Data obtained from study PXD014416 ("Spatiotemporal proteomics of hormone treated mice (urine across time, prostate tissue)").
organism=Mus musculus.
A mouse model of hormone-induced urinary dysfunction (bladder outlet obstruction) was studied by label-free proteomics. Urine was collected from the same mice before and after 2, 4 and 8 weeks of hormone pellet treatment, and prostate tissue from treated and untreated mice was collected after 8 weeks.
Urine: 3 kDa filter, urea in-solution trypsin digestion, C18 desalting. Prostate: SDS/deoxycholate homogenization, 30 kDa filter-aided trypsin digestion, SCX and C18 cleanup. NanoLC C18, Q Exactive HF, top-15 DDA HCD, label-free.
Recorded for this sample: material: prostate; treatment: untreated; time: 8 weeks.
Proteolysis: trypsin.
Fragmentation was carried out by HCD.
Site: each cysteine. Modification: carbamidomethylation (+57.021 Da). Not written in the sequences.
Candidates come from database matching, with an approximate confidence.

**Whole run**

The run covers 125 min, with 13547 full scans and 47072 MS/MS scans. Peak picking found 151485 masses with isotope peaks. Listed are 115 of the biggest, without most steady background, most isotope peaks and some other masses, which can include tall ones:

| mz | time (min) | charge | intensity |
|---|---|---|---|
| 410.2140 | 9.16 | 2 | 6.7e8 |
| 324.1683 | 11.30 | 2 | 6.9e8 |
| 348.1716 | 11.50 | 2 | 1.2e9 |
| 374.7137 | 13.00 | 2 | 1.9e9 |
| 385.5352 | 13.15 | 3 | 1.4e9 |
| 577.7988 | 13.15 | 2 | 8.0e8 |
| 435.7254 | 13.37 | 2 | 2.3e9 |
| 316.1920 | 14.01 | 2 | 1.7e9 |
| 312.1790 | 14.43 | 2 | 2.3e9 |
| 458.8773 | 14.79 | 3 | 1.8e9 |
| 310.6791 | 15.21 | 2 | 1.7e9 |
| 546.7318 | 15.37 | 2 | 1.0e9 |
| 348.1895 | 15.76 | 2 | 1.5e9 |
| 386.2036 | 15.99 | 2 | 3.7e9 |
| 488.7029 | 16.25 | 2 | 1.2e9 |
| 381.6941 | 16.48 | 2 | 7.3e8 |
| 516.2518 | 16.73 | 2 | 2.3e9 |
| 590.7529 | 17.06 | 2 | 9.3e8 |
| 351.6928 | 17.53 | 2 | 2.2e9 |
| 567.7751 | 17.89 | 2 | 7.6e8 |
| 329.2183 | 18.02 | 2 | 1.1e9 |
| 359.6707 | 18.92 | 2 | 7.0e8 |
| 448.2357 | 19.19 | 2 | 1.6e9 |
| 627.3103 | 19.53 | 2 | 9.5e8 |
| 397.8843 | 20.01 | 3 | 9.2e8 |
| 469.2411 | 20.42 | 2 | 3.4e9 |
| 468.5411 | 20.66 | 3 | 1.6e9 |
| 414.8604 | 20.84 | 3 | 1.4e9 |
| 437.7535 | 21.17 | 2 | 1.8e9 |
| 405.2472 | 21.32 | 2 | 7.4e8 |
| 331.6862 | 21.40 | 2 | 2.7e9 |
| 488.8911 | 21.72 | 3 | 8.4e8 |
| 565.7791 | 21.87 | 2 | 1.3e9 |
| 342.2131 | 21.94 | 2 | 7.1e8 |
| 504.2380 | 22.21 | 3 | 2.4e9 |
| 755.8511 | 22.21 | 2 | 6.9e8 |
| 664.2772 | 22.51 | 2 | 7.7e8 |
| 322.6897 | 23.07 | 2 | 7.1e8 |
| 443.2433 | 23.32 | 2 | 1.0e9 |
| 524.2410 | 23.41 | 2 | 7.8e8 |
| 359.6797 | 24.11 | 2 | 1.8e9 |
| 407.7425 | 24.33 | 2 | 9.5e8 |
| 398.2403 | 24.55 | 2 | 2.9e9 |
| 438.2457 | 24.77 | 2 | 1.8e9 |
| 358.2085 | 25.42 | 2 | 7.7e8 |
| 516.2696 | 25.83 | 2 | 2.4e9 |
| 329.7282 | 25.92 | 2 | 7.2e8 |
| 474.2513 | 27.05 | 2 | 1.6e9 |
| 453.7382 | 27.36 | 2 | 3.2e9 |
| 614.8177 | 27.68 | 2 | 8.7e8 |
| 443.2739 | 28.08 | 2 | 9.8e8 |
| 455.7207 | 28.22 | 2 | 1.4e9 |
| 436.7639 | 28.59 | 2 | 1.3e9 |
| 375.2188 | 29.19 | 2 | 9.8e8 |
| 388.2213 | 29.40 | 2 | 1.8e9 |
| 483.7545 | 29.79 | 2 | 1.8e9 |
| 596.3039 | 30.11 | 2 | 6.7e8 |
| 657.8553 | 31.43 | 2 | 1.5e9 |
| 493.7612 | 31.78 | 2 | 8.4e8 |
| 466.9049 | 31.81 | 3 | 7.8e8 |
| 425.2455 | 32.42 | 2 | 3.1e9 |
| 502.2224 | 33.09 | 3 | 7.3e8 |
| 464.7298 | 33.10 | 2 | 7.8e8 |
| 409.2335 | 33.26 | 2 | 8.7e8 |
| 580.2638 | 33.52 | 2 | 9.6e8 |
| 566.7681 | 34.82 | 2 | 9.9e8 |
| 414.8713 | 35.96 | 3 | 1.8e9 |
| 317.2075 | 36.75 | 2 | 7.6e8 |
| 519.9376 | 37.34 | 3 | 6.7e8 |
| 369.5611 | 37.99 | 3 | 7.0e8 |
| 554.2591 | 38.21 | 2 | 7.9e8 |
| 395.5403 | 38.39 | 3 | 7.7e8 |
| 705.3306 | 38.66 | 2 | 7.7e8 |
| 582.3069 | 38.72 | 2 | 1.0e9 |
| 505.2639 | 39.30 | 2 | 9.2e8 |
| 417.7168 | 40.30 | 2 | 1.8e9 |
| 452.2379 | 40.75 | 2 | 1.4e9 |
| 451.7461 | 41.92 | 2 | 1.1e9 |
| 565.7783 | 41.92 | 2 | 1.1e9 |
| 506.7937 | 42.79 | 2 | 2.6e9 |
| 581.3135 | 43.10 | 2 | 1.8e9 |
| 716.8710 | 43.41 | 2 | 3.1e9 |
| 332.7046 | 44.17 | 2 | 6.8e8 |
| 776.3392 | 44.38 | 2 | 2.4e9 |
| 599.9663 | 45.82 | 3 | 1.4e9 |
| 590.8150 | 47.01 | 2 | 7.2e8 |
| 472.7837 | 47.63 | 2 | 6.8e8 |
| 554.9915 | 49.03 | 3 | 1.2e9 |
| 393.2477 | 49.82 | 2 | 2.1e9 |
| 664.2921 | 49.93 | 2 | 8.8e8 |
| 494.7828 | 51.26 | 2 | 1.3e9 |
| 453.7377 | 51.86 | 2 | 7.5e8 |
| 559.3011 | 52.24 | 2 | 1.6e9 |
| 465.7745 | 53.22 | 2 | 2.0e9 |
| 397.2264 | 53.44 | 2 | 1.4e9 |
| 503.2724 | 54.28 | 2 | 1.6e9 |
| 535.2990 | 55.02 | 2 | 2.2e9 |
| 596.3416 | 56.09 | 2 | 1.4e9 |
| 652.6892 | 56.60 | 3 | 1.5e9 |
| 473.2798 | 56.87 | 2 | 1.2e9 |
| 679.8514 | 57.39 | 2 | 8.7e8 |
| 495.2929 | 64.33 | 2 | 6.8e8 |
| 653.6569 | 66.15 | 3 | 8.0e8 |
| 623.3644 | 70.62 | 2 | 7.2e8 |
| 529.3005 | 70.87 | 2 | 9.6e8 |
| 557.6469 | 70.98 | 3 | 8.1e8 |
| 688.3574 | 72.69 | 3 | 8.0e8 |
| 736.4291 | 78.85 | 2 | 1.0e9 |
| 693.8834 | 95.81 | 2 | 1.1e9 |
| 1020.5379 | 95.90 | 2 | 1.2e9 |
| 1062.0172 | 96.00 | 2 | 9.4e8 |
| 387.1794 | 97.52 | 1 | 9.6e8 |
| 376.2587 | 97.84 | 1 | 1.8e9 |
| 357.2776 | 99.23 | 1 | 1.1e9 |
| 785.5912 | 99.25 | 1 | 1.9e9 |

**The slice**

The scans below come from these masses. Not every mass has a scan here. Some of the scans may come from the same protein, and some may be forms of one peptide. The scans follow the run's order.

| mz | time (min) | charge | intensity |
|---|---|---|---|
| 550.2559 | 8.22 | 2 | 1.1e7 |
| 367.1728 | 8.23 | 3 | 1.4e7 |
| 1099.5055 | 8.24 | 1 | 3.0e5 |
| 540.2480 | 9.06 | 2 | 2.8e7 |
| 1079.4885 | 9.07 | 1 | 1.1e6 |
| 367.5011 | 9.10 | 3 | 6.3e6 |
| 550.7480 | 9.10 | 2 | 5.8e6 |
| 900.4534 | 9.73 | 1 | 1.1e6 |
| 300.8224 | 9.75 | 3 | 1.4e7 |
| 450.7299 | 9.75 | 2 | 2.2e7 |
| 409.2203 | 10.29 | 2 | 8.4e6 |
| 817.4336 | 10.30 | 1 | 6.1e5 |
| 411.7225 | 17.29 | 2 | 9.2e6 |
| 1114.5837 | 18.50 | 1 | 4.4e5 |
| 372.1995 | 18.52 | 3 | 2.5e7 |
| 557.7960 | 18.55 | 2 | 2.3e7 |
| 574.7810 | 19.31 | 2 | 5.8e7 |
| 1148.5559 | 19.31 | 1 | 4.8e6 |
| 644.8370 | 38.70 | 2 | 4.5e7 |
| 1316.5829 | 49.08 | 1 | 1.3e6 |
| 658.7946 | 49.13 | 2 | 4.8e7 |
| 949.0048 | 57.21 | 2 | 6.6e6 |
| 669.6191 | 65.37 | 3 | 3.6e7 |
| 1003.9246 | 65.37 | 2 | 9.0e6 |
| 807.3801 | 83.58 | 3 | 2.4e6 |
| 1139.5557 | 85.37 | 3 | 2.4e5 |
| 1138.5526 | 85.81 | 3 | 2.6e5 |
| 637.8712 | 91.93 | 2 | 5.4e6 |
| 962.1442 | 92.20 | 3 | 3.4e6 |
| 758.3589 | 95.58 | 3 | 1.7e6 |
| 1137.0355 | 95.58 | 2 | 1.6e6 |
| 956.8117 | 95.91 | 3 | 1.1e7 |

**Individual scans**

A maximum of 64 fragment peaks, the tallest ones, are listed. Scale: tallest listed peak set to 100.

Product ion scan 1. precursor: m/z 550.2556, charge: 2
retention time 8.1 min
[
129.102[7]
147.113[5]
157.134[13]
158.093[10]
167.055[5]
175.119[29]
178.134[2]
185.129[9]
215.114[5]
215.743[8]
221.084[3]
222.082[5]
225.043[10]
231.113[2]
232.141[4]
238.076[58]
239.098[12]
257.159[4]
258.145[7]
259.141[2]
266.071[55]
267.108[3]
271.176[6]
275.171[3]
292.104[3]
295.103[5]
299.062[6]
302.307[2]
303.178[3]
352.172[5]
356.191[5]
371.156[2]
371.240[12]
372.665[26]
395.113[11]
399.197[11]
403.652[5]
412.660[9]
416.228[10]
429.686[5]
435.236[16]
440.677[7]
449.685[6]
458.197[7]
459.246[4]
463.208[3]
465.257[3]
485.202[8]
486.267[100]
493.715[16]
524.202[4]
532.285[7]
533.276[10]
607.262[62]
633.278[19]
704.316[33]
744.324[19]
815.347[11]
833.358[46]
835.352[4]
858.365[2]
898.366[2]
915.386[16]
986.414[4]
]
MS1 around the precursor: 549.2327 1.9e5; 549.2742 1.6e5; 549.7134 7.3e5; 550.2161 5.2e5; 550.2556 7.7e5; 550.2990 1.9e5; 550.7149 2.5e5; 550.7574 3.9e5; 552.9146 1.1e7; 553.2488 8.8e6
Peptide: LAGNHGSCAGR (99%)
From: Scavenger receptor cysteine-rich domain-containing protein DMBT1 (Cdcp3, A0A1L1SUH6)
Labelled peaks: 157.134 [a2], 158.093 [y1-NH3], 175.119 [y1], 185.129 [b2], 215.114 [y2-NH3], 232.141 [y2], 267.108 [y5-NH3++], 303.178 [y3], 356.191 [b4], 372.665 [y7++], 429.686 [y8++], 449.685 [y9-NH3++], 458.197 [y9++], 463.208 [y4], 485.202 [y10-NH3++], 493.715 [y10++], 607.262 [y6], 744.324 [y7], 858.365 [y8], 898.366 [y9-NH3], 915.386 [y9], 986.414 [y10]

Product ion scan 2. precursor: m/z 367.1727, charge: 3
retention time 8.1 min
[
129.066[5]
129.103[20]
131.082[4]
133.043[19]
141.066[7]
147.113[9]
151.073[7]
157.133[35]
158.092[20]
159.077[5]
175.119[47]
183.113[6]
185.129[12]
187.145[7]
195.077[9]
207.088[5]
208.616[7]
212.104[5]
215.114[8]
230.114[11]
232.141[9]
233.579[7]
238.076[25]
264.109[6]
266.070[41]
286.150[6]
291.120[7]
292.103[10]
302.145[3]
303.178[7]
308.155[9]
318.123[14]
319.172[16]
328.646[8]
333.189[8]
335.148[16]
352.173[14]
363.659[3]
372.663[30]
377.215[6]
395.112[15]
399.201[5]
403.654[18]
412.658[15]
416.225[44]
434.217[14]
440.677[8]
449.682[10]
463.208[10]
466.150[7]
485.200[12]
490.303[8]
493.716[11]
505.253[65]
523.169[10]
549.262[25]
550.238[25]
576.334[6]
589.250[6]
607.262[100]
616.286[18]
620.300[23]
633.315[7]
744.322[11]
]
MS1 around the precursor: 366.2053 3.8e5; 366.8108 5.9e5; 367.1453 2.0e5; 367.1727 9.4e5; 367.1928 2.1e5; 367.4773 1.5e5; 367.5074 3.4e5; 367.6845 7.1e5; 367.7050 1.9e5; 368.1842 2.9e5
The same neutral mass as scan 1, at another charge and at about the same time. The peaks in common include that scan's y1, y2, y3, y4, y6, y7, y7++ and y10++.
Peptide: LAGNHGSCAGR (99%)
From: Scavenger receptor cysteine-rich domain-containing protein DMBT1 (Cdcp3, A0A1L1SUH6)
Labelled peaks: 133.043 [imm C(cam)], 157.133 [a2], 158.092 [y1-NH3], 175.119 [y1], 185.129 [b2], 215.114 [y2-NH3], 232.141 [y2], 286.150 [y3-NH3], 303.178 [y3], 363.659 [y7-H2O++], 372.663 [y7++], 449.682 [y9-NH3++], 463.208 [y4], 485.200 [y10-NH3++], 493.716 [y10++], 550.238 [y5], 589.250 [y6-H2O], 607.262 [y6], 744.322 [y7]

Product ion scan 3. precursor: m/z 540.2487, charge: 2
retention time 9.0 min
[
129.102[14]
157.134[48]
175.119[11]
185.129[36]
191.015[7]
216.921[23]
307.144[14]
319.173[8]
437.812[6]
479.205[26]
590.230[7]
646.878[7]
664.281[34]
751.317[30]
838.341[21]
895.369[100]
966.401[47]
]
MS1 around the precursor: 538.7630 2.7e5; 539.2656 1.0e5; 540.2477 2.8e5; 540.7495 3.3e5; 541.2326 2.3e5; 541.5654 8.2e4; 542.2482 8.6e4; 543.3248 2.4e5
Peptide: LAGSSGQCSGR (99%)
From: Scavenger receptor cysteine-rich domain-containing protein DMBT1 (Cdcp3, A0A1L1SUH6)
Labelled peaks: 157.134 [a2], 175.119 [y1], 185.129 [b2], 319.173 [y3], 479.205 [y4], 590.230 [y5-NH3], 664.281 [y6], 751.317 [y7], 838.341 [y8], 895.369 [y9], 966.401 [y10]

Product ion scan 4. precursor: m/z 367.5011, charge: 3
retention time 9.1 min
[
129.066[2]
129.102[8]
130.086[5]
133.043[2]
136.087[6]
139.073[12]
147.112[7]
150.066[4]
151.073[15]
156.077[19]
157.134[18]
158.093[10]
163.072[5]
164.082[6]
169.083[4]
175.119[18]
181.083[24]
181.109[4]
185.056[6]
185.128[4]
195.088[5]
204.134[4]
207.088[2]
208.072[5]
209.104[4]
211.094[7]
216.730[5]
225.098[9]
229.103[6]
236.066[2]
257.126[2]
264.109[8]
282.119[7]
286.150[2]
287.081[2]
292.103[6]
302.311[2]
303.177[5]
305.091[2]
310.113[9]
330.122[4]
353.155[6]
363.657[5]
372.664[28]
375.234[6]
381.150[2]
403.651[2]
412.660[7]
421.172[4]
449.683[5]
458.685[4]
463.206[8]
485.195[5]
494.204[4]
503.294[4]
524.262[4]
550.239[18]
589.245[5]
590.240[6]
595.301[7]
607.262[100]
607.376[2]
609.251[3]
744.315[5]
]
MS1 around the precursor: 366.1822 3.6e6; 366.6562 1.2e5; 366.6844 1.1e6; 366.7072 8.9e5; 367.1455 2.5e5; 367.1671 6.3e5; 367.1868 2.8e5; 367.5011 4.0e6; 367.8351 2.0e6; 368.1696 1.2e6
Against scan 1, the neutral mass is about 0.98 Da heavier. Recurring here: scan 1's b2, y1, y3, y4, y6, y7 and y7++. Shifted by that mass, divided by the ion's charge: scan 1's y9++ to 458.685, y10++ to 494.204.
Peptide: LAGN[Deamidated]HGSCAGR (95%)
From: Scavenger receptor cysteine-rich domain-containing protein DMBT1 (Cdcp3, A0A1L1SUH6)
Labelled peaks: 129.066 [internal AG], 133.043 [imm C(cam)], 157.134 [a2], 158.093 [y1-NH3], 175.119 [y1], 185.128 [b2], 195.088 [internal HG], 264.109 [internal HGS-H2O], 282.119 [internal HGS], 286.150 [y3-NH3], 287.081 [internal GSC-H2O], 303.177 [y3], 305.091 [internal GSC], 310.113 [internal GN[Deamidated]H], 363.657 [y7-H2O++], 372.664 [y7++], 381.150 [internal AGN[Deamidated]H], 421.172 [y8-H2O++], 449.683 [y9-H2O++], 458.685 [y9++], 463.206 [y4], 485.195 [y10-H2O++], 494.204 [y10++], 550.239 [y5], 589.245 [y6-H2O], 590.240 [y6-NH3], 607.262 [y6], 744.315 [y7]

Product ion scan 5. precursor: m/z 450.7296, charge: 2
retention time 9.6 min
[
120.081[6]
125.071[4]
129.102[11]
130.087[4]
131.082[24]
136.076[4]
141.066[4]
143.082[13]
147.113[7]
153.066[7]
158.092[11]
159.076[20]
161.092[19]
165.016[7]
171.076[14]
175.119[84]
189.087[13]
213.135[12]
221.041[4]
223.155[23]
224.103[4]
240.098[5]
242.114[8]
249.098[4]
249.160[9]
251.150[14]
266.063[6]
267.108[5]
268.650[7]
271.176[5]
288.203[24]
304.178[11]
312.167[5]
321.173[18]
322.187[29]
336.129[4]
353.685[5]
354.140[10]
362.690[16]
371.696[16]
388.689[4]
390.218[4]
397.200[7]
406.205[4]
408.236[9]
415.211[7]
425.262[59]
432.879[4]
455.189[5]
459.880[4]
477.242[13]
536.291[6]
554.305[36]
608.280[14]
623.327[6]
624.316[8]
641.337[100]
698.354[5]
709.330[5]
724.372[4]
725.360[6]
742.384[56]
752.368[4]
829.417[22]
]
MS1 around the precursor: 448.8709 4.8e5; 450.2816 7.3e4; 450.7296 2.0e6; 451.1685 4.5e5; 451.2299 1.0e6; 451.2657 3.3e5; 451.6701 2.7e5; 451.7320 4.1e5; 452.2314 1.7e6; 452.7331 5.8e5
Peptide: ASTSEHIR (99%)
From: Scavenger receptor cysteine-rich domain-containing protein DMBT1 (Cdcp3, A0A1L1SUH6)
Labelled peaks: 131.082 [a2], 141.066 [b2-H2O], 158.092 [y1-NH3], 159.076 [b2], 161.092 [internal ST-CO], 171.076 [internal ST-H2O], 175.119 [y1], 189.087 [internal ST], 223.155 [internal HI-CO], 242.114 [b3-H2O], 249.098 [internal EH-H2O], 251.150 [internal HI], 267.108 [internal EH], 268.650 [y4-H2O++], 271.176 [y2-NH3], 288.203 [y2], 312.167 [y5-H2O++], 321.173 [y5++], 336.129 [internal SEH-H2O], 354.140 [internal SEH], 362.690 [y6-H2O++], 371.696 [y6++], 406.205 [y7-H2O++], 408.236 [y3-NH3], 415.211 [y7++], 425.262 [y3], 455.189 [internal TSEH], 536.291 [y4-H2O], 554.305 [y4], 623.327 [y5-H2O], 624.316 [y5-NH3], 641.337 [y5], 724.372 [y6-H2O], 725.360 [y6-NH3], 742.384 [y6], 829.417 [y7]

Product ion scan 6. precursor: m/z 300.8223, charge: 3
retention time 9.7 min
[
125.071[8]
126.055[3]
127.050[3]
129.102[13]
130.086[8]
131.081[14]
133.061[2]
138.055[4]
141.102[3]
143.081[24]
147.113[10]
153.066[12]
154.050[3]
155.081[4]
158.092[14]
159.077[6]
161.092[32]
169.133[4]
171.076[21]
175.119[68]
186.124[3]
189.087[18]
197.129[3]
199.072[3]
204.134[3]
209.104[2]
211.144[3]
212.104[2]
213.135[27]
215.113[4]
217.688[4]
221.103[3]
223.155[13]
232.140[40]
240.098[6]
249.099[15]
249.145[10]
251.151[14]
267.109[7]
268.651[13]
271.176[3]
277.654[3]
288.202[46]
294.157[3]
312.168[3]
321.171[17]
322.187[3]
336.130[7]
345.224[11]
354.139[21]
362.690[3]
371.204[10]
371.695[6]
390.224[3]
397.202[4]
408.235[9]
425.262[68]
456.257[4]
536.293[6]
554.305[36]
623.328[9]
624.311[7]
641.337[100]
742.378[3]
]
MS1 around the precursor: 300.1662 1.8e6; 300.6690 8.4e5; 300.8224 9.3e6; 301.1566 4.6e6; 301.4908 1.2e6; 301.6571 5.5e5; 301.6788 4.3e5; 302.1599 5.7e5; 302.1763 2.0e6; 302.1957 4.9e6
The same neutral mass as scan 5, in a different charge state and at about the same time. Shared peaks include that scan's y1, y2, y3, y4, y5, y5++, y6 and y6++.
Peptide: ASTSEHIR (99%)
From: Scavenger receptor cysteine-rich domain-containing protein DMBT1 (Cdcp3, A0A1L1SUH6)
Labelled peaks: 131.081 [a2], 158.092 [y1-NH3], 159.077 [b2], 161.092 [internal ST-CO], 171.076 [internal ST-H2O], 175.119 [y1], 189.087 [internal ST], 213.135 [y3++], 223.155 [internal HI-CO], 249.099 [internal EH-H2O], 251.151 [internal HI], 267.109 [internal EH], 268.651 [y4-H2O++], 271.176 [y2-NH3], 277.654 [y4++], 288.202 [y2], 312.168 [y5-H2O++], 321.171 [y5++], 336.130 [internal SEH-H2O], 354.139 [internal SEH], 362.690 [y6-H2O++], 371.695 [y6++], 408.235 [y3-NH3], 425.262 [y3], 536.293 [y4-H2O], 554.305 [y4], 623.328 [y5-H2O], 624.311 [y5-NH3], 641.337 [y5], 742.378 [y6]

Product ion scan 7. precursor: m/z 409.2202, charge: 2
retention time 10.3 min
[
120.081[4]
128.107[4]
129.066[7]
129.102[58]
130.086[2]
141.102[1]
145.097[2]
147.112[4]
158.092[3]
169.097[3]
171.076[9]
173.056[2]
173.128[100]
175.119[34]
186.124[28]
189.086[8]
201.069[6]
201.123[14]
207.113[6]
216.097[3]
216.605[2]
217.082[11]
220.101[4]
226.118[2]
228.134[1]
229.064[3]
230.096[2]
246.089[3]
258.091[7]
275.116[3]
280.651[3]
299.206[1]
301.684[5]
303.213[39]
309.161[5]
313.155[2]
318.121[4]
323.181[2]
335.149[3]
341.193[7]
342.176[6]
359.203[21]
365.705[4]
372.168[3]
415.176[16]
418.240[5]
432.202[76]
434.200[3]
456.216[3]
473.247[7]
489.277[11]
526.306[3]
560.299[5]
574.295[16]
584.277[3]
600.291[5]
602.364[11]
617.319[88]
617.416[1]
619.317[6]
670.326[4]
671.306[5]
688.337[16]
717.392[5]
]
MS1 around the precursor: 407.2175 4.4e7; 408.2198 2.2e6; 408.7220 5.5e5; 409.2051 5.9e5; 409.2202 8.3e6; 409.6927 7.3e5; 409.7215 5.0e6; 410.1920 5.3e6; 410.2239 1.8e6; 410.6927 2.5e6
Peptide: SLGKPCR (99%)
From: Scavenger receptor cysteine-rich domain-containing protein DMBT1 (Cdcp3, A0A1L1SUH6)
Labelled peaks: 158.092 [y1-NH3], 173.128 [a2], 175.119 [y1], 186.124 [internal GK], 201.123 [b2], 230.096 [internal PC-CO], 258.091 [internal PC], 280.651 [y4++], 299.206 [internal LGK], 309.161 [y5++], 318.121 [y2-NH3], 335.149 [y2], 365.705 [y6++], 415.176 [y3-NH3], 432.202 [y3], 560.299 [y4], 600.291 [y5-NH3], 617.319 [y5]
Further peaks fit a co-eluting peptide: MNTNPSR [z=2] - 246.089 [b2], 359.203 [y3], 473.247 [y4], 574.295 [y5], 688.337 [y6]

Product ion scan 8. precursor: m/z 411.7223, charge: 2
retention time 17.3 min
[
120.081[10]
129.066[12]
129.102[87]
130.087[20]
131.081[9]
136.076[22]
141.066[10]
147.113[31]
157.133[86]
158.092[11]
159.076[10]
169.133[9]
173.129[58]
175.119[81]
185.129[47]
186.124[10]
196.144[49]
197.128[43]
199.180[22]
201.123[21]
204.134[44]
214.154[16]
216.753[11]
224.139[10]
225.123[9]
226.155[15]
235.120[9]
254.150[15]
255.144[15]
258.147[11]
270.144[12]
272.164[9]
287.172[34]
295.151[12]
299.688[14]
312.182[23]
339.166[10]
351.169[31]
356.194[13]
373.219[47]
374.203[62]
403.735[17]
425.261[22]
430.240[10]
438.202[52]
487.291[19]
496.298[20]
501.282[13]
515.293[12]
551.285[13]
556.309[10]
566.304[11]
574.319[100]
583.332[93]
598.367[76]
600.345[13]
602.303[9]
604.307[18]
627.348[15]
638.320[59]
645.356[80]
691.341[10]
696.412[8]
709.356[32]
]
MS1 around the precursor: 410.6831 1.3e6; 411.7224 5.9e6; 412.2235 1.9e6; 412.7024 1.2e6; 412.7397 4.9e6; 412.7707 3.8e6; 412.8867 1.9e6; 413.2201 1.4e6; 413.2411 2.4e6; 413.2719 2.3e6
Peptide: IASLSM[Oxidation]GK (99%)
From: Scavenger receptor cysteine-rich domain-containing protein DMBT1 (Cdcp3, A0A1L1SUH6)
Labelled peaks: 129.102 [y1-H2O], 130.087 [y1-NH3], 147.113 [y1], 157.133 [a2], 185.129 [b2], 186.124 [y2-H2O], 204.134 [y2], 254.150 [b3-H2O], 272.164 [b3], 287.172 [y3-CH4SO], 351.169 [y3], 374.203 [y4-CH4SO], 438.202 [y4], 487.291 [y5-CH4SO], 551.285 [y5], 574.319 [y6-CH4SO], 638.320 [y6], 645.356 [y7-CH4SO], 691.341 [y7-H2O], 709.356 [y7]

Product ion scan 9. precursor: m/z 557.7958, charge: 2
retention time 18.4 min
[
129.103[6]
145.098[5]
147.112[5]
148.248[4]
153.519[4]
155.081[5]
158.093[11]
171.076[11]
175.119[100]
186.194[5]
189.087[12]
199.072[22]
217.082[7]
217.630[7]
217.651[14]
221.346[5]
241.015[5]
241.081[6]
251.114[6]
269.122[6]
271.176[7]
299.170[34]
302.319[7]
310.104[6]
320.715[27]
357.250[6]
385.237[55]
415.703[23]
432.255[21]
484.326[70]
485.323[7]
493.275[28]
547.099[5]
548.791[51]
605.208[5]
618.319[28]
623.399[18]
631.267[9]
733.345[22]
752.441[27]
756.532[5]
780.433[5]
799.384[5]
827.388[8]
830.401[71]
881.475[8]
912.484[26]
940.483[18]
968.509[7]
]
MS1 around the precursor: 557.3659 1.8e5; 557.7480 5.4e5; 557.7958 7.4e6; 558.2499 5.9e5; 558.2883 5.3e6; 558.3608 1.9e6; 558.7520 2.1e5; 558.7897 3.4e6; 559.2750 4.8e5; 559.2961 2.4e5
Peptide: ESEERPVLR (99%)
From: Scavenger receptor cysteine-rich domain-containing protein DMBT1 (Cdcp3, A0A1L1SUH6)
Labelled peaks: 158.093 [y1-NH3], 175.119 [y1], 189.087 [a2], 199.072 [b2-H2O], 217.082 [b2], 271.176 [y2-NH3], 320.715 [y5++], 385.237 [y6++], 484.326 [y4], 493.275 [y8++], 548.791 [parent-H2O++], 623.399 [y5-NH3], 631.267 [b5], 752.441 [y6-NH3], 827.388 [b7], 881.475 [y7-NH3], 968.509 [y8-NH3]
Further peaks fit a co-eluting peptide: ATLPDADKER [z=2] - 432.255 [y3], 618.319 [y5], 733.345 [y6], 830.401 [y7]

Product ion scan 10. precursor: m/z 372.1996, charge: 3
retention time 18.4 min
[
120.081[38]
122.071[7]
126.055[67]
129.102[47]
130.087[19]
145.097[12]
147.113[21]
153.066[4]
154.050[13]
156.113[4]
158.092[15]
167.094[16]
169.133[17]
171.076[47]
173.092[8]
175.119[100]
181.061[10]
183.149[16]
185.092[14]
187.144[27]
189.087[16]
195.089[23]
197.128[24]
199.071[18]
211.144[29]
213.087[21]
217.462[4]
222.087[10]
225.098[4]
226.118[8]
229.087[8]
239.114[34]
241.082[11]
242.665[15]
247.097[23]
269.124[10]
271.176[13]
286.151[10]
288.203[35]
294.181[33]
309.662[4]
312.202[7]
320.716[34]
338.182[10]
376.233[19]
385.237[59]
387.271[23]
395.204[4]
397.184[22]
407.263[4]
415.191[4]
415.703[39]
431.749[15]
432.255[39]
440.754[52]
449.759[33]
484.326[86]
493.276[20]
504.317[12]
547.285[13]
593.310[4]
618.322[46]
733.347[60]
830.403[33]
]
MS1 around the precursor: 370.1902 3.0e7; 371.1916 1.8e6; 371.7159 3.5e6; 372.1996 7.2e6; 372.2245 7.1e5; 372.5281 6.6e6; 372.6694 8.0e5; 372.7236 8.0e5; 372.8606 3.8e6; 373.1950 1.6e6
Same neutral mass as scan 9, in a different charge state and at about the same time. The peaks in common include scan 9's y1, y4, y5++, y6++ and y8++.
Peptide: ESEERPVLR (99%)
From: Scavenger receptor cysteine-rich domain-containing protein DMBT1 (Cdcp3, A0A1L1SUH6)
Labelled peaks: 158.092 [y1-NH3], 175.119 [y1], 189.087 [a2], 199.071 [b2-H2O], 242.665 [y4++], 271.176 [y2-NH3], 288.203 [y2], 312.202 [y5-NH3++], 320.716 [y5++], 376.233 [y6-H2O++], 385.237 [y6++], 387.271 [y3], 397.184 [internal EER-H2O], 415.191 [internal EER], 440.754 [y7-H2O++], 449.759 [y7++], 484.326 [y4], 493.276 [y8++]
Further peaks fit a co-eluting peptide: ATLPDADKER [z=3] - 173.092 [b2], 432.255 [y3], 547.285 [y4], 618.322 [y5], 733.347 [y6], 830.403 [y7]

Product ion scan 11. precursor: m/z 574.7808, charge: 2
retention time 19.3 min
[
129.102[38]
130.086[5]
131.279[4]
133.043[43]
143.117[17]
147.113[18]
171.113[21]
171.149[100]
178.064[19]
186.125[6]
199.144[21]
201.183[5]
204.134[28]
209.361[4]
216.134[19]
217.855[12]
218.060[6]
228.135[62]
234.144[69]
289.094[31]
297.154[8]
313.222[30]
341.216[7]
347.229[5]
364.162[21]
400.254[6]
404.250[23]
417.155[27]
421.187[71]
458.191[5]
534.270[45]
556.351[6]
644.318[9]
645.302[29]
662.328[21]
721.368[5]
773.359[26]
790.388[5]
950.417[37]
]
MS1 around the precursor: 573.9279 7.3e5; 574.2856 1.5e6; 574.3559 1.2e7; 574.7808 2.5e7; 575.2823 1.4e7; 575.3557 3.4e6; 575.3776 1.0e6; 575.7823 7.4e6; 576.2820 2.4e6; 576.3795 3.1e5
Peptide: VVCQQLGCGK (99%)
From: Scavenger receptor cysteine-rich domain-containing protein DMBT1 (Cdcp3, A0A1L1SUH6)
Labelled peaks: 129.102 [y1-H2O], 130.086 [y1-NH3], 133.043 [imm C(cam)], 143.117 [internal LG-CO], 147.113 [y1], 171.113 [internal LG], 171.149 [a2], 186.125 [y2-H2O], 199.144 [b2], 204.134 [y2], 218.060 [internal GC], 289.094 [internal CQ], 364.162 [y3], 417.155 [internal CQQ], 421.187 [y4], 534.270 [y5], 645.302 [y6-NH3], 662.328 [y6], 773.359 [y7-NH3], 790.388 [y7], 950.417 [y8]

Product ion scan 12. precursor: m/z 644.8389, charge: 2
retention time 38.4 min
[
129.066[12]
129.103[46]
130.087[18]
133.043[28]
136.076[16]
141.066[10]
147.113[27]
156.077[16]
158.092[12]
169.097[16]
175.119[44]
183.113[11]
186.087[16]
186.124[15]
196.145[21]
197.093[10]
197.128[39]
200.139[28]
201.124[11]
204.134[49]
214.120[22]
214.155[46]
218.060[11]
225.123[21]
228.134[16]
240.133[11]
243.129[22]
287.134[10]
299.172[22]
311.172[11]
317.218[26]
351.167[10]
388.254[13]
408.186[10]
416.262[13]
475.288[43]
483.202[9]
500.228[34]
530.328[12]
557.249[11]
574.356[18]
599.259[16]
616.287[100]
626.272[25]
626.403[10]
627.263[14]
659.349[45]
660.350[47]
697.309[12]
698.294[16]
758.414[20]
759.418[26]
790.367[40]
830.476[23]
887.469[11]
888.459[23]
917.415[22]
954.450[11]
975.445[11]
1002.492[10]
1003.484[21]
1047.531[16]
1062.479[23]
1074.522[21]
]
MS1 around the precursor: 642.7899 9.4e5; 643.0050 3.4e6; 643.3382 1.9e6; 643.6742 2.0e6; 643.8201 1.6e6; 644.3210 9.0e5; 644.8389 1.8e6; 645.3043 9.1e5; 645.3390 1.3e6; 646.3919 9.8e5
Peptide: QLGCGQAVSALGK (99%)
From: Scavenger receptor cysteine-rich domain-containing protein DMBT1 (Cdcp3, A0A1L1SUH6)
Labelled peaks: 129.103 [y1-H2O], 130.087 [y1-NH3], 133.043 [imm C(cam)], 147.113 [y1], 186.124 [y2-H2O], 204.134 [y2], 214.155 [a2], 225.123 [b2-NH3], 299.172 [b3], 317.218 [y3], 388.254 [y4], 475.288 [y5], 574.356 [y6], 626.272 [b6-H2O], 697.309 [b7-H2O], 698.294 [b7-NH3], 830.476 [y9], 954.450 [b10-H2O], 1047.531 [y11]
Further peaks fit a co-eluting peptide: VNADEVGGEALGR [z=2] - 175.119 [y1], 214.120 [b2], 416.262 [y4], 659.349 [y7], 758.414 [y8], 1002.492 [y10]

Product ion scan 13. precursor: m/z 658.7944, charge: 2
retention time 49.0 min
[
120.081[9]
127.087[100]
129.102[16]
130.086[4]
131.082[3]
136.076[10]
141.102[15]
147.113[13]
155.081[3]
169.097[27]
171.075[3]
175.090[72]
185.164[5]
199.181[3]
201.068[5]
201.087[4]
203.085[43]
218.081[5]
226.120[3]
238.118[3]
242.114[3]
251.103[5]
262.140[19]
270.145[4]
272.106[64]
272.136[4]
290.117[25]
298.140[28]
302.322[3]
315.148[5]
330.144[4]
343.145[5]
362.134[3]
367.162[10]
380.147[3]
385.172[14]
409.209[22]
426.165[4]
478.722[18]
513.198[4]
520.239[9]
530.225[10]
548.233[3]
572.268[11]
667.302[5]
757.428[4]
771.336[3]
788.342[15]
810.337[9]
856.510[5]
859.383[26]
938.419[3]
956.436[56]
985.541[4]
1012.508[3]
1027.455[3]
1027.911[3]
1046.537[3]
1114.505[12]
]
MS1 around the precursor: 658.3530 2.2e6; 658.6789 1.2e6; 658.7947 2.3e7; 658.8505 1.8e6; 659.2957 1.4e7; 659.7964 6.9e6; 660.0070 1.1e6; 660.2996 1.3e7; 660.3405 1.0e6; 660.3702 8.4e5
Peptide: AMSAPAESYFDK (99%)
From: Scavenger receptor cysteine-rich domain-containing protein DMBT1 (Cdcp3, A0A1L1SUH6)
Labelled peaks: 120.081 [imm F], 129.102 [y1-H2O], 130.086 [y1-NH3], 136.076 [imm Y], 141.102 [internal AP-CO], 147.113 [y1], 169.097 [internal AP], 175.090 [a2], 201.087 [internal AE], 203.085 [b2], 251.103 [internal SY], 262.140 [y2], 272.106 [b3-H2O], 290.117 [b3], 298.140 [internal PAE], 343.145 [b4-H2O], 362.134 [internal ESY-H2O], 380.147 [internal ESY], 385.172 [internal PAES], 409.209 [y3], 426.165 [internal YFD], 478.722 [y8++], 513.198 [internal SYFD], 548.233 [internal PAESY], 572.268 [y4], 788.342 [y6], 859.383 [y7], 938.419 [y8-H2O], 956.436 [y8], 1114.505 [y10]

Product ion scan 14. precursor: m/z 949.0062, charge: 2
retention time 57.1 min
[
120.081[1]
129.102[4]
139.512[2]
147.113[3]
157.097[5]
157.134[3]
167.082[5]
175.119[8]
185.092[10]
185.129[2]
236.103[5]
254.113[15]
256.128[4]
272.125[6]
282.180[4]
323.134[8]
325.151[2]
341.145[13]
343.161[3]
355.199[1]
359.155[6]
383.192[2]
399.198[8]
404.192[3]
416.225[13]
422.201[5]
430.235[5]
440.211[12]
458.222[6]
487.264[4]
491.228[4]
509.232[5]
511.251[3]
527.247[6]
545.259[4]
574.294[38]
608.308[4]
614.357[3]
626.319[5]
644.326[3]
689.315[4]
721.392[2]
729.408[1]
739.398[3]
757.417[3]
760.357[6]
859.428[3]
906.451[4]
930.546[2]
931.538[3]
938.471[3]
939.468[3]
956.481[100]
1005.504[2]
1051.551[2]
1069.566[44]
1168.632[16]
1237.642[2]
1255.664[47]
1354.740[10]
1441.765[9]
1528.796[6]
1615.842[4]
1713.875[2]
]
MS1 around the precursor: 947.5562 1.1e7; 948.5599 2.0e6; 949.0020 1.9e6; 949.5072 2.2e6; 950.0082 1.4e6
Peptide: LAPSSSVSVLPVADSAPGSR (99%)
From: Scavenger receptor cysteine-rich domain-containing protein DMBT1 (Cdcp3, A0A1L1SUH6)
Labelled peaks: 157.097 [internal PS-CO], 157.134 [a2], 167.082 [internal PS-H2O], 175.119 [y1], 185.092 [internal PS], 185.129 [b2], 254.113 [internal PSS-H2O], 256.128 [internal APS], 272.125 [internal PSS], 282.180 [b3], 343.161 [internal APSS], 359.155 [internal PSSS], 383.192 [internal PVAD], 399.198 [y4-NH3], 416.225 [y4], 458.222 [internal PSSSV], 487.264 [y5], 545.259 [internal PSSSVS], 574.294 [y6], 689.315 [y7], 721.392 [y15++], 760.357 [y8], 859.428 [y9], 938.471 [y10-H2O], 939.468 [y10-H2O 13C], 956.481 [y10], 1051.551 [y11-H2O], 1069.566 [y11], 1168.632 [y12], 1237.642 [y13-H2O], 1255.664 [y13], 1354.740 [y14], 1441.765 [y15], 1528.796 [y16], 1615.842 [y17]

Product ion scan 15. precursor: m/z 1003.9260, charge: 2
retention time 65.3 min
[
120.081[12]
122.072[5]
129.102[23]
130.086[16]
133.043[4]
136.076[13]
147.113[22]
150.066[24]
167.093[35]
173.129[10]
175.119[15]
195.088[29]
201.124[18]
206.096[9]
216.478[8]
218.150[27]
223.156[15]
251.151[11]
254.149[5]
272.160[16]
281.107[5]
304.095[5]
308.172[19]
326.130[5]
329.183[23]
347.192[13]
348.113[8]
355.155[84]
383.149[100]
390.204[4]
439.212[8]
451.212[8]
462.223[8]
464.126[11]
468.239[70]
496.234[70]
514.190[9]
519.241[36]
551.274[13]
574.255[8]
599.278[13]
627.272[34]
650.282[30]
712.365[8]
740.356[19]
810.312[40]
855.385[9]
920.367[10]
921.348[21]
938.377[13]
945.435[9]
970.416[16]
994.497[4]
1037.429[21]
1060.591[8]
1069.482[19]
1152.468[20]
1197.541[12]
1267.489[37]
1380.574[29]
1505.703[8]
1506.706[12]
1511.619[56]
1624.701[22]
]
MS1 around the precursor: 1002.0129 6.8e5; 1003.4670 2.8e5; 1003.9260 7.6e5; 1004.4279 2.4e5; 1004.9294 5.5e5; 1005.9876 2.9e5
Peptide: GMGHIMLDDVQCMGDEAK (99%)
From: Scavenger receptor cysteine-rich domain-containing protein DMBT1 (Cdcp3, A0A1L1SUH6)
Labelled peaks: 129.102 [y1-H2O], 130.086 [y1-NH3], 133.043 [imm C(cam)], 147.113 [y1], 167.093 [internal GH-CO], 195.088 [internal GH], 201.124 [y2-NH3], 218.150 [y2], 223.156 [internal HI-CO], 251.151 [internal HI], 304.095 [internal MGD], 308.172 [internal GHI], 326.130 [internal MGH], 329.183 [y3-H2O], 347.192 [y3], 355.155 [a4], 383.149 [b4], 439.212 [internal MGHI], 462.223 [y4], 464.126 [internal CMGD], 468.239 [a5], 496.234 [b5], 519.241 [y5], 599.278 [b11++], 627.272 [b6], 650.282 [y6], 712.365 [a7], 740.356 [b7], 810.312 [y7], 855.385 [b8], 920.367 [y8-H2O], 921.348 [y8-NH3], 938.377 [y8], 970.416 [b9], 1037.429 [y9], 1069.482 [b10], 1152.468 [y10], 1197.541 [b11], 1267.489 [y11], 1380.574 [y12], 1511.619 [y13], 1624.701 [y14]

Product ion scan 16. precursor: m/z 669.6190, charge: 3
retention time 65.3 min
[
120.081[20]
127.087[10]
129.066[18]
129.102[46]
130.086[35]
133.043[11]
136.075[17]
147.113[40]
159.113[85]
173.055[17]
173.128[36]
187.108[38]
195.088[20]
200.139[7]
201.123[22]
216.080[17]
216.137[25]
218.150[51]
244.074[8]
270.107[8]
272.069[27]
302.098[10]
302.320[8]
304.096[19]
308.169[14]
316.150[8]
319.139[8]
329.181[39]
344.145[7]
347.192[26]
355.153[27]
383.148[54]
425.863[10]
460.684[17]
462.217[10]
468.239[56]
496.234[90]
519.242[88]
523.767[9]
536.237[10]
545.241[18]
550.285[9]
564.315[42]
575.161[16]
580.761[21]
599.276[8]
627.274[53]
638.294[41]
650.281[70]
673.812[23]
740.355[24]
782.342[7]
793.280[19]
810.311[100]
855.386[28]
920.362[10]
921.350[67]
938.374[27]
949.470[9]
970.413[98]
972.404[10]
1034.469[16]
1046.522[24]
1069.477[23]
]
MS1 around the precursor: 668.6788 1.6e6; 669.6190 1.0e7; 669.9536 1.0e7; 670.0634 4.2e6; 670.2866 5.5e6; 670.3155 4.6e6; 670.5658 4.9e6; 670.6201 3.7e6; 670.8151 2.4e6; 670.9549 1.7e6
The same neutral mass as scan 15, in a different charge state and at about the same time. The peaks in common include that scan's y1, y2, y3, y4, y5, y6, y7 and y8.
Peptide: GMGHIMLDDVQCMGDEAK (99%)
From: Scavenger receptor cysteine-rich domain-containing protein DMBT1 (Cdcp3, A0A1L1SUH6)
Labelled peaks: 129.102 [y1-H2O], 130.086 [y1-NH3], 133.043 [imm C(cam)], 147.113 [y1], 173.055 [internal GD], 195.088 [internal GH], 200.139 [y2-H2O], 201.123 [y2-NH3], 218.150 [y2], 302.098 [internal GDE], 304.096 [internal MGD], 308.169 [internal GHI], 329.181 [y3-H2O], 344.145 [internal LDD], 347.192 [y3], 355.153 [a4], 383.148 [b4], 460.684 [y8-H2O++], 462.217 [y4], 468.239 [a5], 496.234 [b5], 519.242 [y5], 599.276 [b11++], 627.274 [b6], 650.281 [y6], 740.355 [b7], 793.280 [y7-NH3], 810.311 [y7], 855.386 [b8], 920.362 [y8-H2O], 921.350 [y8-NH3], 938.374 [y8], 970.413 [b9], 1069.477 [b10]

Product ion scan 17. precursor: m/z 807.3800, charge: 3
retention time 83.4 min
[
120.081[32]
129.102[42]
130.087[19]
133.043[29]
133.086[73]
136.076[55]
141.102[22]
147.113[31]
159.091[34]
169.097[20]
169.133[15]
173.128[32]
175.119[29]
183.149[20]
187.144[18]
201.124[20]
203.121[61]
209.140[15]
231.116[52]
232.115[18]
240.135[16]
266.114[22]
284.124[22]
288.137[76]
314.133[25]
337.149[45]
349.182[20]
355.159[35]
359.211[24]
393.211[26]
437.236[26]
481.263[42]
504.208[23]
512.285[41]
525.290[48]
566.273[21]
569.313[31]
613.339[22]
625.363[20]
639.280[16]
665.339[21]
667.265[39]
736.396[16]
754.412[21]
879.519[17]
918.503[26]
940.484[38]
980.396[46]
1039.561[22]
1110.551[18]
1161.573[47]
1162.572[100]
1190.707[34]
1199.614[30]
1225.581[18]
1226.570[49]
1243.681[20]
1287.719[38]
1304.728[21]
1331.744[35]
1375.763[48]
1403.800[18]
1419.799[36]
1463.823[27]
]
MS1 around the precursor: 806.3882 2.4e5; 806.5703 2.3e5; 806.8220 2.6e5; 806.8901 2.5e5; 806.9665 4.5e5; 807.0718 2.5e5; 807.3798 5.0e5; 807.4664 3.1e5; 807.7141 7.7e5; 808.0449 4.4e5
Peptide: YPENYPTDIQCVWEIHVEK (99%)
From: Scavenger receptor cysteine-rich domain-containing protein DMBT1 (Cdcp3, A0A1L1SUH6)
Labelled peaks: 129.102 [y1-H2O], 130.087 [y1-NH3], 133.043 [imm C(cam)], 136.076 [imm Y], 147.113 [y1], 159.091 [imm W], 314.133 [internal PTD], 504.208 [b4], 512.285 [y4], 566.273 [internal WEIH], 625.363 [y5], 639.280 [a5], 667.265 [b5], 736.396 [y6-H2O], 754.412 [y6], 940.484 [y7], 980.396 [b8], 1039.561 [y8]

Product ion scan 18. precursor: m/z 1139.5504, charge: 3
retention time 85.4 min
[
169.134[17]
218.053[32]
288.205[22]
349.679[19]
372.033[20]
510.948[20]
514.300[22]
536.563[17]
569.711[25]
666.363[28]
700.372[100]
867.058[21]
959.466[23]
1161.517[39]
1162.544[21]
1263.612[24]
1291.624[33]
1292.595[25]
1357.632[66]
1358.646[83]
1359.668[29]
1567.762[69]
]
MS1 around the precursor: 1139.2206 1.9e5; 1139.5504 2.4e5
Peptide: MVTERPQFSN[Deamidated]TPSGNISPLPVSDSGDWPELR with an M+2 precursor (50%); else MVTERPQFSNTPSGN[Deamidated]ISPLPVSDSGDWPELR with an M+2 precursor (15%); else MVTERPQ[Deamidated]FSNTPSGNISPLPVSDSGDWPELR with an M+2 precursor (10%); else MVTERPQFSNTPSGNISPLPVSDSGDWPELR with an M+3 precursor (10%)
A deamidated peptide is hard to tell from a heavier isotope of the unmodified one.
From: Scavenger receptor cysteine-rich domain-containing protein DMBT1 (Cdcp3, A0A1L1SUH6)
Labelled peaks, taking the likeliest candidate: 288.205 [y2], 514.300 [y4], 700.372 [y5], 959.466 [y8], 1161.517 [y10], 1162.544 [b22-NH3++], 1263.612 [b24-NH3++], 1291.624 [b25-H2O++], 1292.595 [b11], 1357.632 [y12], 1358.646 [y12 13C], 1567.762 [y14]

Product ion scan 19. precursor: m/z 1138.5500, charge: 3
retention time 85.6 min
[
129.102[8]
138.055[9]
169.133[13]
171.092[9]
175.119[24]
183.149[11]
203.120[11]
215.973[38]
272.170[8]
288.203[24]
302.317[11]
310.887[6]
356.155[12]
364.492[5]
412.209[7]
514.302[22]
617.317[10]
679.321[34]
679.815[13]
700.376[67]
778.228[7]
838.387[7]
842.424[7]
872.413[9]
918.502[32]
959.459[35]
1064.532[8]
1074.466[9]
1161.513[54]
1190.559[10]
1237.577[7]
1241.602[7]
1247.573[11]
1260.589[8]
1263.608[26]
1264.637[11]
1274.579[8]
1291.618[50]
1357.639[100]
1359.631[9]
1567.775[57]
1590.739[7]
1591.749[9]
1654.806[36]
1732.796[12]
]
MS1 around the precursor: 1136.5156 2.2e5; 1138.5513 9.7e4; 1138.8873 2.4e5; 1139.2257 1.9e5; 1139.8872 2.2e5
Peptide: MVTERPQFSNTPSGNISPLPVSDSGDWPELR (99%)
From: Scavenger receptor cysteine-rich domain-containing protein DMBT1 (Cdcp3, A0A1L1SUH6)
Labelled peaks: 175.119 [y1], 203.120 [a2], 288.203 [y2], 356.155 [internal PSGN], 514.302 [y4], 679.321 [y12++], 700.376 [y5], 842.424 [b7], 959.459 [y8], 1161.513 [y10], 1190.559 [b10], 1260.589 [y11], 1263.608 [a11], 1274.579 [b11-NH3], 1291.618 [b11], 1357.639 [y12], 1567.775 [y14], 1654.806 [y15]

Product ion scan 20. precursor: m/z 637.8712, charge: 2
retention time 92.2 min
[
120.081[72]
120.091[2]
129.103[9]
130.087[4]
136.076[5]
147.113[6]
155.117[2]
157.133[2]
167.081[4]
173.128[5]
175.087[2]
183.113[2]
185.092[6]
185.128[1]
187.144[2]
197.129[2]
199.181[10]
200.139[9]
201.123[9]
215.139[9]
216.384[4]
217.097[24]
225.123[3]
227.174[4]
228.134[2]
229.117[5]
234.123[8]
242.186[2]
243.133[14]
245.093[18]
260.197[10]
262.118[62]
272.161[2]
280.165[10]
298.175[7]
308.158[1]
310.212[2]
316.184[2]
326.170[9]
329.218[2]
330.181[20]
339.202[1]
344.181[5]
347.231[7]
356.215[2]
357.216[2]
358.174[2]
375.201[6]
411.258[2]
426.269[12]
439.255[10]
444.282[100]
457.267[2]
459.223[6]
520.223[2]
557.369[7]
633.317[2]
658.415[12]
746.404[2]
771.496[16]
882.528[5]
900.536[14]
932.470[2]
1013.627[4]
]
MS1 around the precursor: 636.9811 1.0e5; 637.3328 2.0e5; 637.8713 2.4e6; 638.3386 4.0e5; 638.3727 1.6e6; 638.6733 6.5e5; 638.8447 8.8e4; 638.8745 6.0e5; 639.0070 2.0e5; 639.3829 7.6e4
Peptide: FNIELTIPSLK (99%)
From: Scavenger receptor cysteine-rich domain-containing protein DMBT1 (Cdcp3, A0A1L1SUH6)
Labelled peaks: 120.081 [imm F], 129.103 [y1-H2O], 130.087 [y1-NH3], 147.113 [y1], 167.081 [internal PS-H2O], 173.128 [internal SL-CO], 183.113 [internal SL-H2O], 185.092 [internal PS], 187.144 [internal LT-CO], 197.129 [internal LT-H2O], 200.139 [internal NI-CO], 201.123 [internal SL], 215.139 [internal LT], 225.123 [internal IE-H2O], 228.134 [internal NI], 234.123 [a2], 242.186 [y2-H2O], 243.133 [internal IE], 245.093 [b2-NH3], 260.197 [y2], 262.118 [b2], 280.165 [internal IPS-H2O], 298.175 [internal IPS], 326.170 [internal ELT-H2O], 329.218 [y3-H2O], 344.181 [internal ELT], 347.231 [y3], 356.215 [internal IEL], 358.174 [b3-NH3], 375.201 [b3], 411.258 [internal IPSL], 426.269 [y4-H2O], 444.282 [y4], 457.267 [internal IELT], 557.369 [y5], 658.415 [y6], 771.496 [y7], 882.528 [y8-H2O], 900.536 [y8], 1013.627 [y9]

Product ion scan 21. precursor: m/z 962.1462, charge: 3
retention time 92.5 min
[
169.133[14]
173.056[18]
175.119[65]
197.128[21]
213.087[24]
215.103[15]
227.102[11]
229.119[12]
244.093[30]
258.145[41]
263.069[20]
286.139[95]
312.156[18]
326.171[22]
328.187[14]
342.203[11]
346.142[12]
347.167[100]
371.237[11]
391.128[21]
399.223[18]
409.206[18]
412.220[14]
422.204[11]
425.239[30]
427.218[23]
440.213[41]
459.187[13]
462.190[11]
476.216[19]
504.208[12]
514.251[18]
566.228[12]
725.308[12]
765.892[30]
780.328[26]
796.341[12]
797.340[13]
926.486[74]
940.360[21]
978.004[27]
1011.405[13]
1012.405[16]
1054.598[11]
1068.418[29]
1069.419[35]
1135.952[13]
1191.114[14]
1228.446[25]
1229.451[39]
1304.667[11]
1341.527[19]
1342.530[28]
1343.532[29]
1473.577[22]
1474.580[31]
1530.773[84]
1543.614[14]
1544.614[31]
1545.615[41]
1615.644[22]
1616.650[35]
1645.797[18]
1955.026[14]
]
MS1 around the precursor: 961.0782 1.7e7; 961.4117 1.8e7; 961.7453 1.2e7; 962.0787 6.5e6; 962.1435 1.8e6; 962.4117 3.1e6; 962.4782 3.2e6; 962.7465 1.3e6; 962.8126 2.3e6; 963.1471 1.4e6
Peptide: GADM[Oxidation]LPDLTPVIDPESYKPSGGWAPVR (90%)
From: Scavenger receptor cysteine-rich domain-containing protein DMBT1 (Cdcp3, A0A1L1SUH6)
Labelled peaks: 175.119 [y1], 244.093 [b3], 326.171 [internal LPD], 328.187 [internal VID], 371.237 [y3], 391.128 [b4], 425.239 [internal PVID], 427.218 [internal PDLT], 440.213 [b5-CH4SO], 476.216 [a5], 504.208 [b5], 765.892 [y14++], 926.486 [y9], 978.004 [y18++], 1191.114 [y22++], 1304.667 [y12], 1530.773 [y14], 1645.797 [y15]
Further peaks fit a co-eluting peptide: DGLLDVMVGDNHAAMLCGACGNFDGDR [z=3] - 173.056 [b2], 286.139 [b3], 347.167 [y3], 399.223 [b4], 514.251 [b5], 780.328 [y7], 940.360 [y8], 1068.418 [y10], 1228.446 [y11], 1341.527 [y12], 1543.614 [y14]

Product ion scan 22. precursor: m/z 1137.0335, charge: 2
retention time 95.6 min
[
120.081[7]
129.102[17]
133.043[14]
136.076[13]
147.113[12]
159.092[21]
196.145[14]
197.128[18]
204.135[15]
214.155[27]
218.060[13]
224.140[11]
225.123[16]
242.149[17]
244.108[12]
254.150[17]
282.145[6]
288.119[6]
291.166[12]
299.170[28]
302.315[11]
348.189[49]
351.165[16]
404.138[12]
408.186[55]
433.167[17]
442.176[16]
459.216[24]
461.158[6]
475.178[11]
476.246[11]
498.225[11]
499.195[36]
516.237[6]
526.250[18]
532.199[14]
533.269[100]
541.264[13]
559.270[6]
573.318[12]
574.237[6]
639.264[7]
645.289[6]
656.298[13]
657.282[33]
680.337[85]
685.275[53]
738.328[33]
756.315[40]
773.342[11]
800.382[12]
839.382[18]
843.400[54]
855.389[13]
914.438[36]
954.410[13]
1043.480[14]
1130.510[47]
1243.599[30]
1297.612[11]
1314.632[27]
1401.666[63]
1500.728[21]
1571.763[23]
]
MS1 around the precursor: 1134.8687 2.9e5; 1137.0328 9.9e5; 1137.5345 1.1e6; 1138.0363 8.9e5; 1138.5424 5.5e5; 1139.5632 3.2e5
Peptide: QLGCGWAVSALSEAYFGQGSGK (99%)
From: Scavenger receptor cysteine-rich domain-containing protein DMBT1 (Cdcp3, A0A1L1SUH6)
Labelled peaks: 120.081 [imm F], 129.102 [y1-H2O], 133.043 [imm C(cam)], 136.076 [imm Y], 147.113 [y1], 159.092 [imm W], 204.135 [y2], 214.155 [a2], 218.060 [internal GC], 224.140 [b2-H2O], 225.123 [b2-NH3], 242.149 [b2], 244.108 [internal GW], 282.145 [b3-NH3], 288.119 [internal SEA], 291.166 [y3], 299.170 [b3], 348.189 [y4], 404.138 [internal CGW], 442.176 [b4-NH3], 459.216 [y5-NH3], 461.158 [internal GCGW], 475.178 [internal CGWA], 476.246 [y5], 499.195 [b5-NH3], 516.237 [y6-NH3], 533.269 [y6], 680.337 [y7], 685.275 [b6-NH3], 756.315 [b7-NH3], 773.342 [b7], 843.400 [y8], 855.389 [b8-NH3], 914.438 [y9], 1043.480 [y10], 1130.510 [y11], 1243.599 [y12], 1297.612 [y13-NH3], 1314.632 [y13], 1401.666 [y14], 1500.728 [y15], 1571.763 [y16]

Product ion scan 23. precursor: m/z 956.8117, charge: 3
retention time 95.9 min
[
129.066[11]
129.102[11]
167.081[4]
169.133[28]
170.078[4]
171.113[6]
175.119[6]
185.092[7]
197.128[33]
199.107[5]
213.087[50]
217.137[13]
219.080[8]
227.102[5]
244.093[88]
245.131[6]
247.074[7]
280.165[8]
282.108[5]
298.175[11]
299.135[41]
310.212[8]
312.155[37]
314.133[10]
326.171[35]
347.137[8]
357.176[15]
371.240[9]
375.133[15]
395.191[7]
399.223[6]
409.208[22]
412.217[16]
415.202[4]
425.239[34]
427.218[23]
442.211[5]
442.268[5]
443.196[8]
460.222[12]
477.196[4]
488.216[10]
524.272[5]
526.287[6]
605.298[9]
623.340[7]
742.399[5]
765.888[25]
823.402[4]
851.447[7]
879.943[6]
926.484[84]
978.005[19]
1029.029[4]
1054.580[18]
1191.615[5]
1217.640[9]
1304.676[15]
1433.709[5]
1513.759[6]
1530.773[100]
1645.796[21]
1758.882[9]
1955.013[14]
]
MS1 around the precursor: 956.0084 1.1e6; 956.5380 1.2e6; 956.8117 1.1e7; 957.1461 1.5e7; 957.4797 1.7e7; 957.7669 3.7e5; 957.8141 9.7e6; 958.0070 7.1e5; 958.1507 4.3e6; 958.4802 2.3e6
Compared with scan 21, this peptide measures about 16.00 Da lighter. Shared peaks include that scan's y1, y3, y9, y12, y14, y14++, y15 and y18++. Shifted by that mass: scan 21's b4 to 375.133, b5 to 488.216.
Peptide: GADMLPDLTPVIDPESYKPSGGWAPVR (99%)
From: Scavenger receptor cysteine-rich domain-containing protein DMBT1 (Cdcp3, A0A1L1SUH6)
Labelled peaks: 129.066 [b2], 167.081 [internal PS-H2O], 169.133 [internal PV-CO], 171.113 [internal TP-CO], 175.119 [y1], 185.092 [internal PS], 197.128 [internal PV], 199.107 [internal TP], 213.087 [internal PD], 217.137 [internal ML-CO], 219.080 [internal DM-CO], 227.102 [internal PE], 244.093 [b3], 245.131 [internal ML], 247.074 [internal DM], 280.165 [internal TPV-H2O], 298.175 [internal TPV], 299.135 [internal PSGG], 310.212 [internal PVI], 314.133 [internal PES], 326.171 [internal LPD], 347.137 [a4], 371.240 [y3], 375.133 [b4], 425.239 [internal PVID], 427.218 [internal PDLT], 460.222 [a5], 477.196 [internal PESY], 488.216 [b5], 524.272 [internal PDLTP], 623.340 [internal PDLTPV], 742.399 [y7], 765.888 [y14++], 823.402 [y15++], 879.943 [y16++], 926.484 [y9], 978.005 [y18++], 1054.580 [y10], 1217.640 [y11], 1304.676 [y12], 1433.709 [y13], 1530.773 [y14], 1645.796 [y15], 1758.882 [y16], 1955.013 [y18]

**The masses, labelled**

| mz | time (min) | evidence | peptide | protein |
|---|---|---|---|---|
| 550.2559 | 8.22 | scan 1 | LAGNHGSCAGR | Cdcp3 |
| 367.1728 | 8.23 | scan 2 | LAGNHGSCAGR | Cdcp3 |
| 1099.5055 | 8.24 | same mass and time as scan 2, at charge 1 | LAGNHGSCAGR | Cdcp3 |
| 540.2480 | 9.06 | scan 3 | LAGSSGQCSGR | Cdcp3 |
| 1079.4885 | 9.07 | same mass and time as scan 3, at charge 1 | LAGSSGQCSGR | Cdcp3 |
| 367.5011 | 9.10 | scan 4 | LAGN[Deamidated]HGSCAGR | Cdcp3 |
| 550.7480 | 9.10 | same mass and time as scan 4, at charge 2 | LAGN[Deamidated]HGSCAGR | Cdcp3 |
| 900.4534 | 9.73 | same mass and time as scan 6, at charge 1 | ASTSEHIR | Cdcp3 |
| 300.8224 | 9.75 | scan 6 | ASTSEHIR | Cdcp3 |
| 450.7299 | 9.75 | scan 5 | ASTSEHIR | Cdcp3 |
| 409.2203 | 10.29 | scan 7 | SLGKPCR | Cdcp3 |
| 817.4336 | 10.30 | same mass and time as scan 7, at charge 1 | SLGKPCR | Cdcp3 |
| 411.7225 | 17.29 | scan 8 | IASLSM[Oxidation]GK | Cdcp3 |
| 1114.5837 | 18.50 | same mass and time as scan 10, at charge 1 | ESEERPVLR | Cdcp3 |
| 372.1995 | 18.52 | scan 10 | ESEERPVLR | Cdcp3 |
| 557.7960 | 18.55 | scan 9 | ESEERPVLR | Cdcp3 |
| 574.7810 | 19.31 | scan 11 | VVCQQLGCGK | Cdcp3 |
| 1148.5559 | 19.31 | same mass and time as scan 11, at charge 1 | VVCQQLGCGK | Cdcp3 |
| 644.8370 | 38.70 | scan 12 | QLGCGQAVSALGK | Cdcp3 |
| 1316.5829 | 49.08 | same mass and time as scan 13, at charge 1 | AMSAPAESYFDK | Cdcp3 |
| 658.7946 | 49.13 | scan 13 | AMSAPAESYFDK | Cdcp3 |
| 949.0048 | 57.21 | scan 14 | LAPSSSVSVLPVADSAPGSR | Cdcp3 |
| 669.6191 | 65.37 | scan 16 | GMGHIMLDDVQCMGDEAK | Cdcp3 |
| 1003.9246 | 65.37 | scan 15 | GMGHIMLDDVQCMGDEAK | Cdcp3 |
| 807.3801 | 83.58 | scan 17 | YPENYPTDIQCVWEIHVEK | Cdcp3 |
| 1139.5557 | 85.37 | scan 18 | MVTERPQFSN[Deamidated]TPSGNISPLPVSDSGDWPELR with an M+2 precursor (uncertain) | Cdcp3 |
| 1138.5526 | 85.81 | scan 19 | MVTERPQFSNTPSGNISPLPVSDSGDWPELR | Cdcp3 |
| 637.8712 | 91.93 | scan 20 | FNIELTIPSLK | Cdcp3 |
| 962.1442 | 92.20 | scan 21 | GADM[Oxidation]LPDLTPVIDPESYKPSGGWAPVR | Cdcp3 |
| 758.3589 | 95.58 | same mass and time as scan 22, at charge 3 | QLGCGWAVSALSEAYFGQGSGK | Cdcp3 |
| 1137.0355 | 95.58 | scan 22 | QLGCGWAVSALSEAYFGQGSGK | Cdcp3 |
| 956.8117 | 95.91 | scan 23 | GADMLPDLTPVIDPESYKPSGGWAPVR | Cdcp3 |

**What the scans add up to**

- Scans 1, 2, 3, 4, 5, 6, 7, 8, 9, 10, 11, 12, 13, 14, 15, 16, 17, 18, 19, 20, 21, 22 and 23: 16 peptides of Scavenger receptor cysteine-rich domain-containing protein DMBT1 (Cdcp3, A0A1L1SUH6). These scans cover residues 299-318, 329-366, 394-415, 513-520, 547-553, 609-639, 678-690, 898-916, 948-955, 999-1018, 1157-1167 and 1279-1318 of its 2696 residues.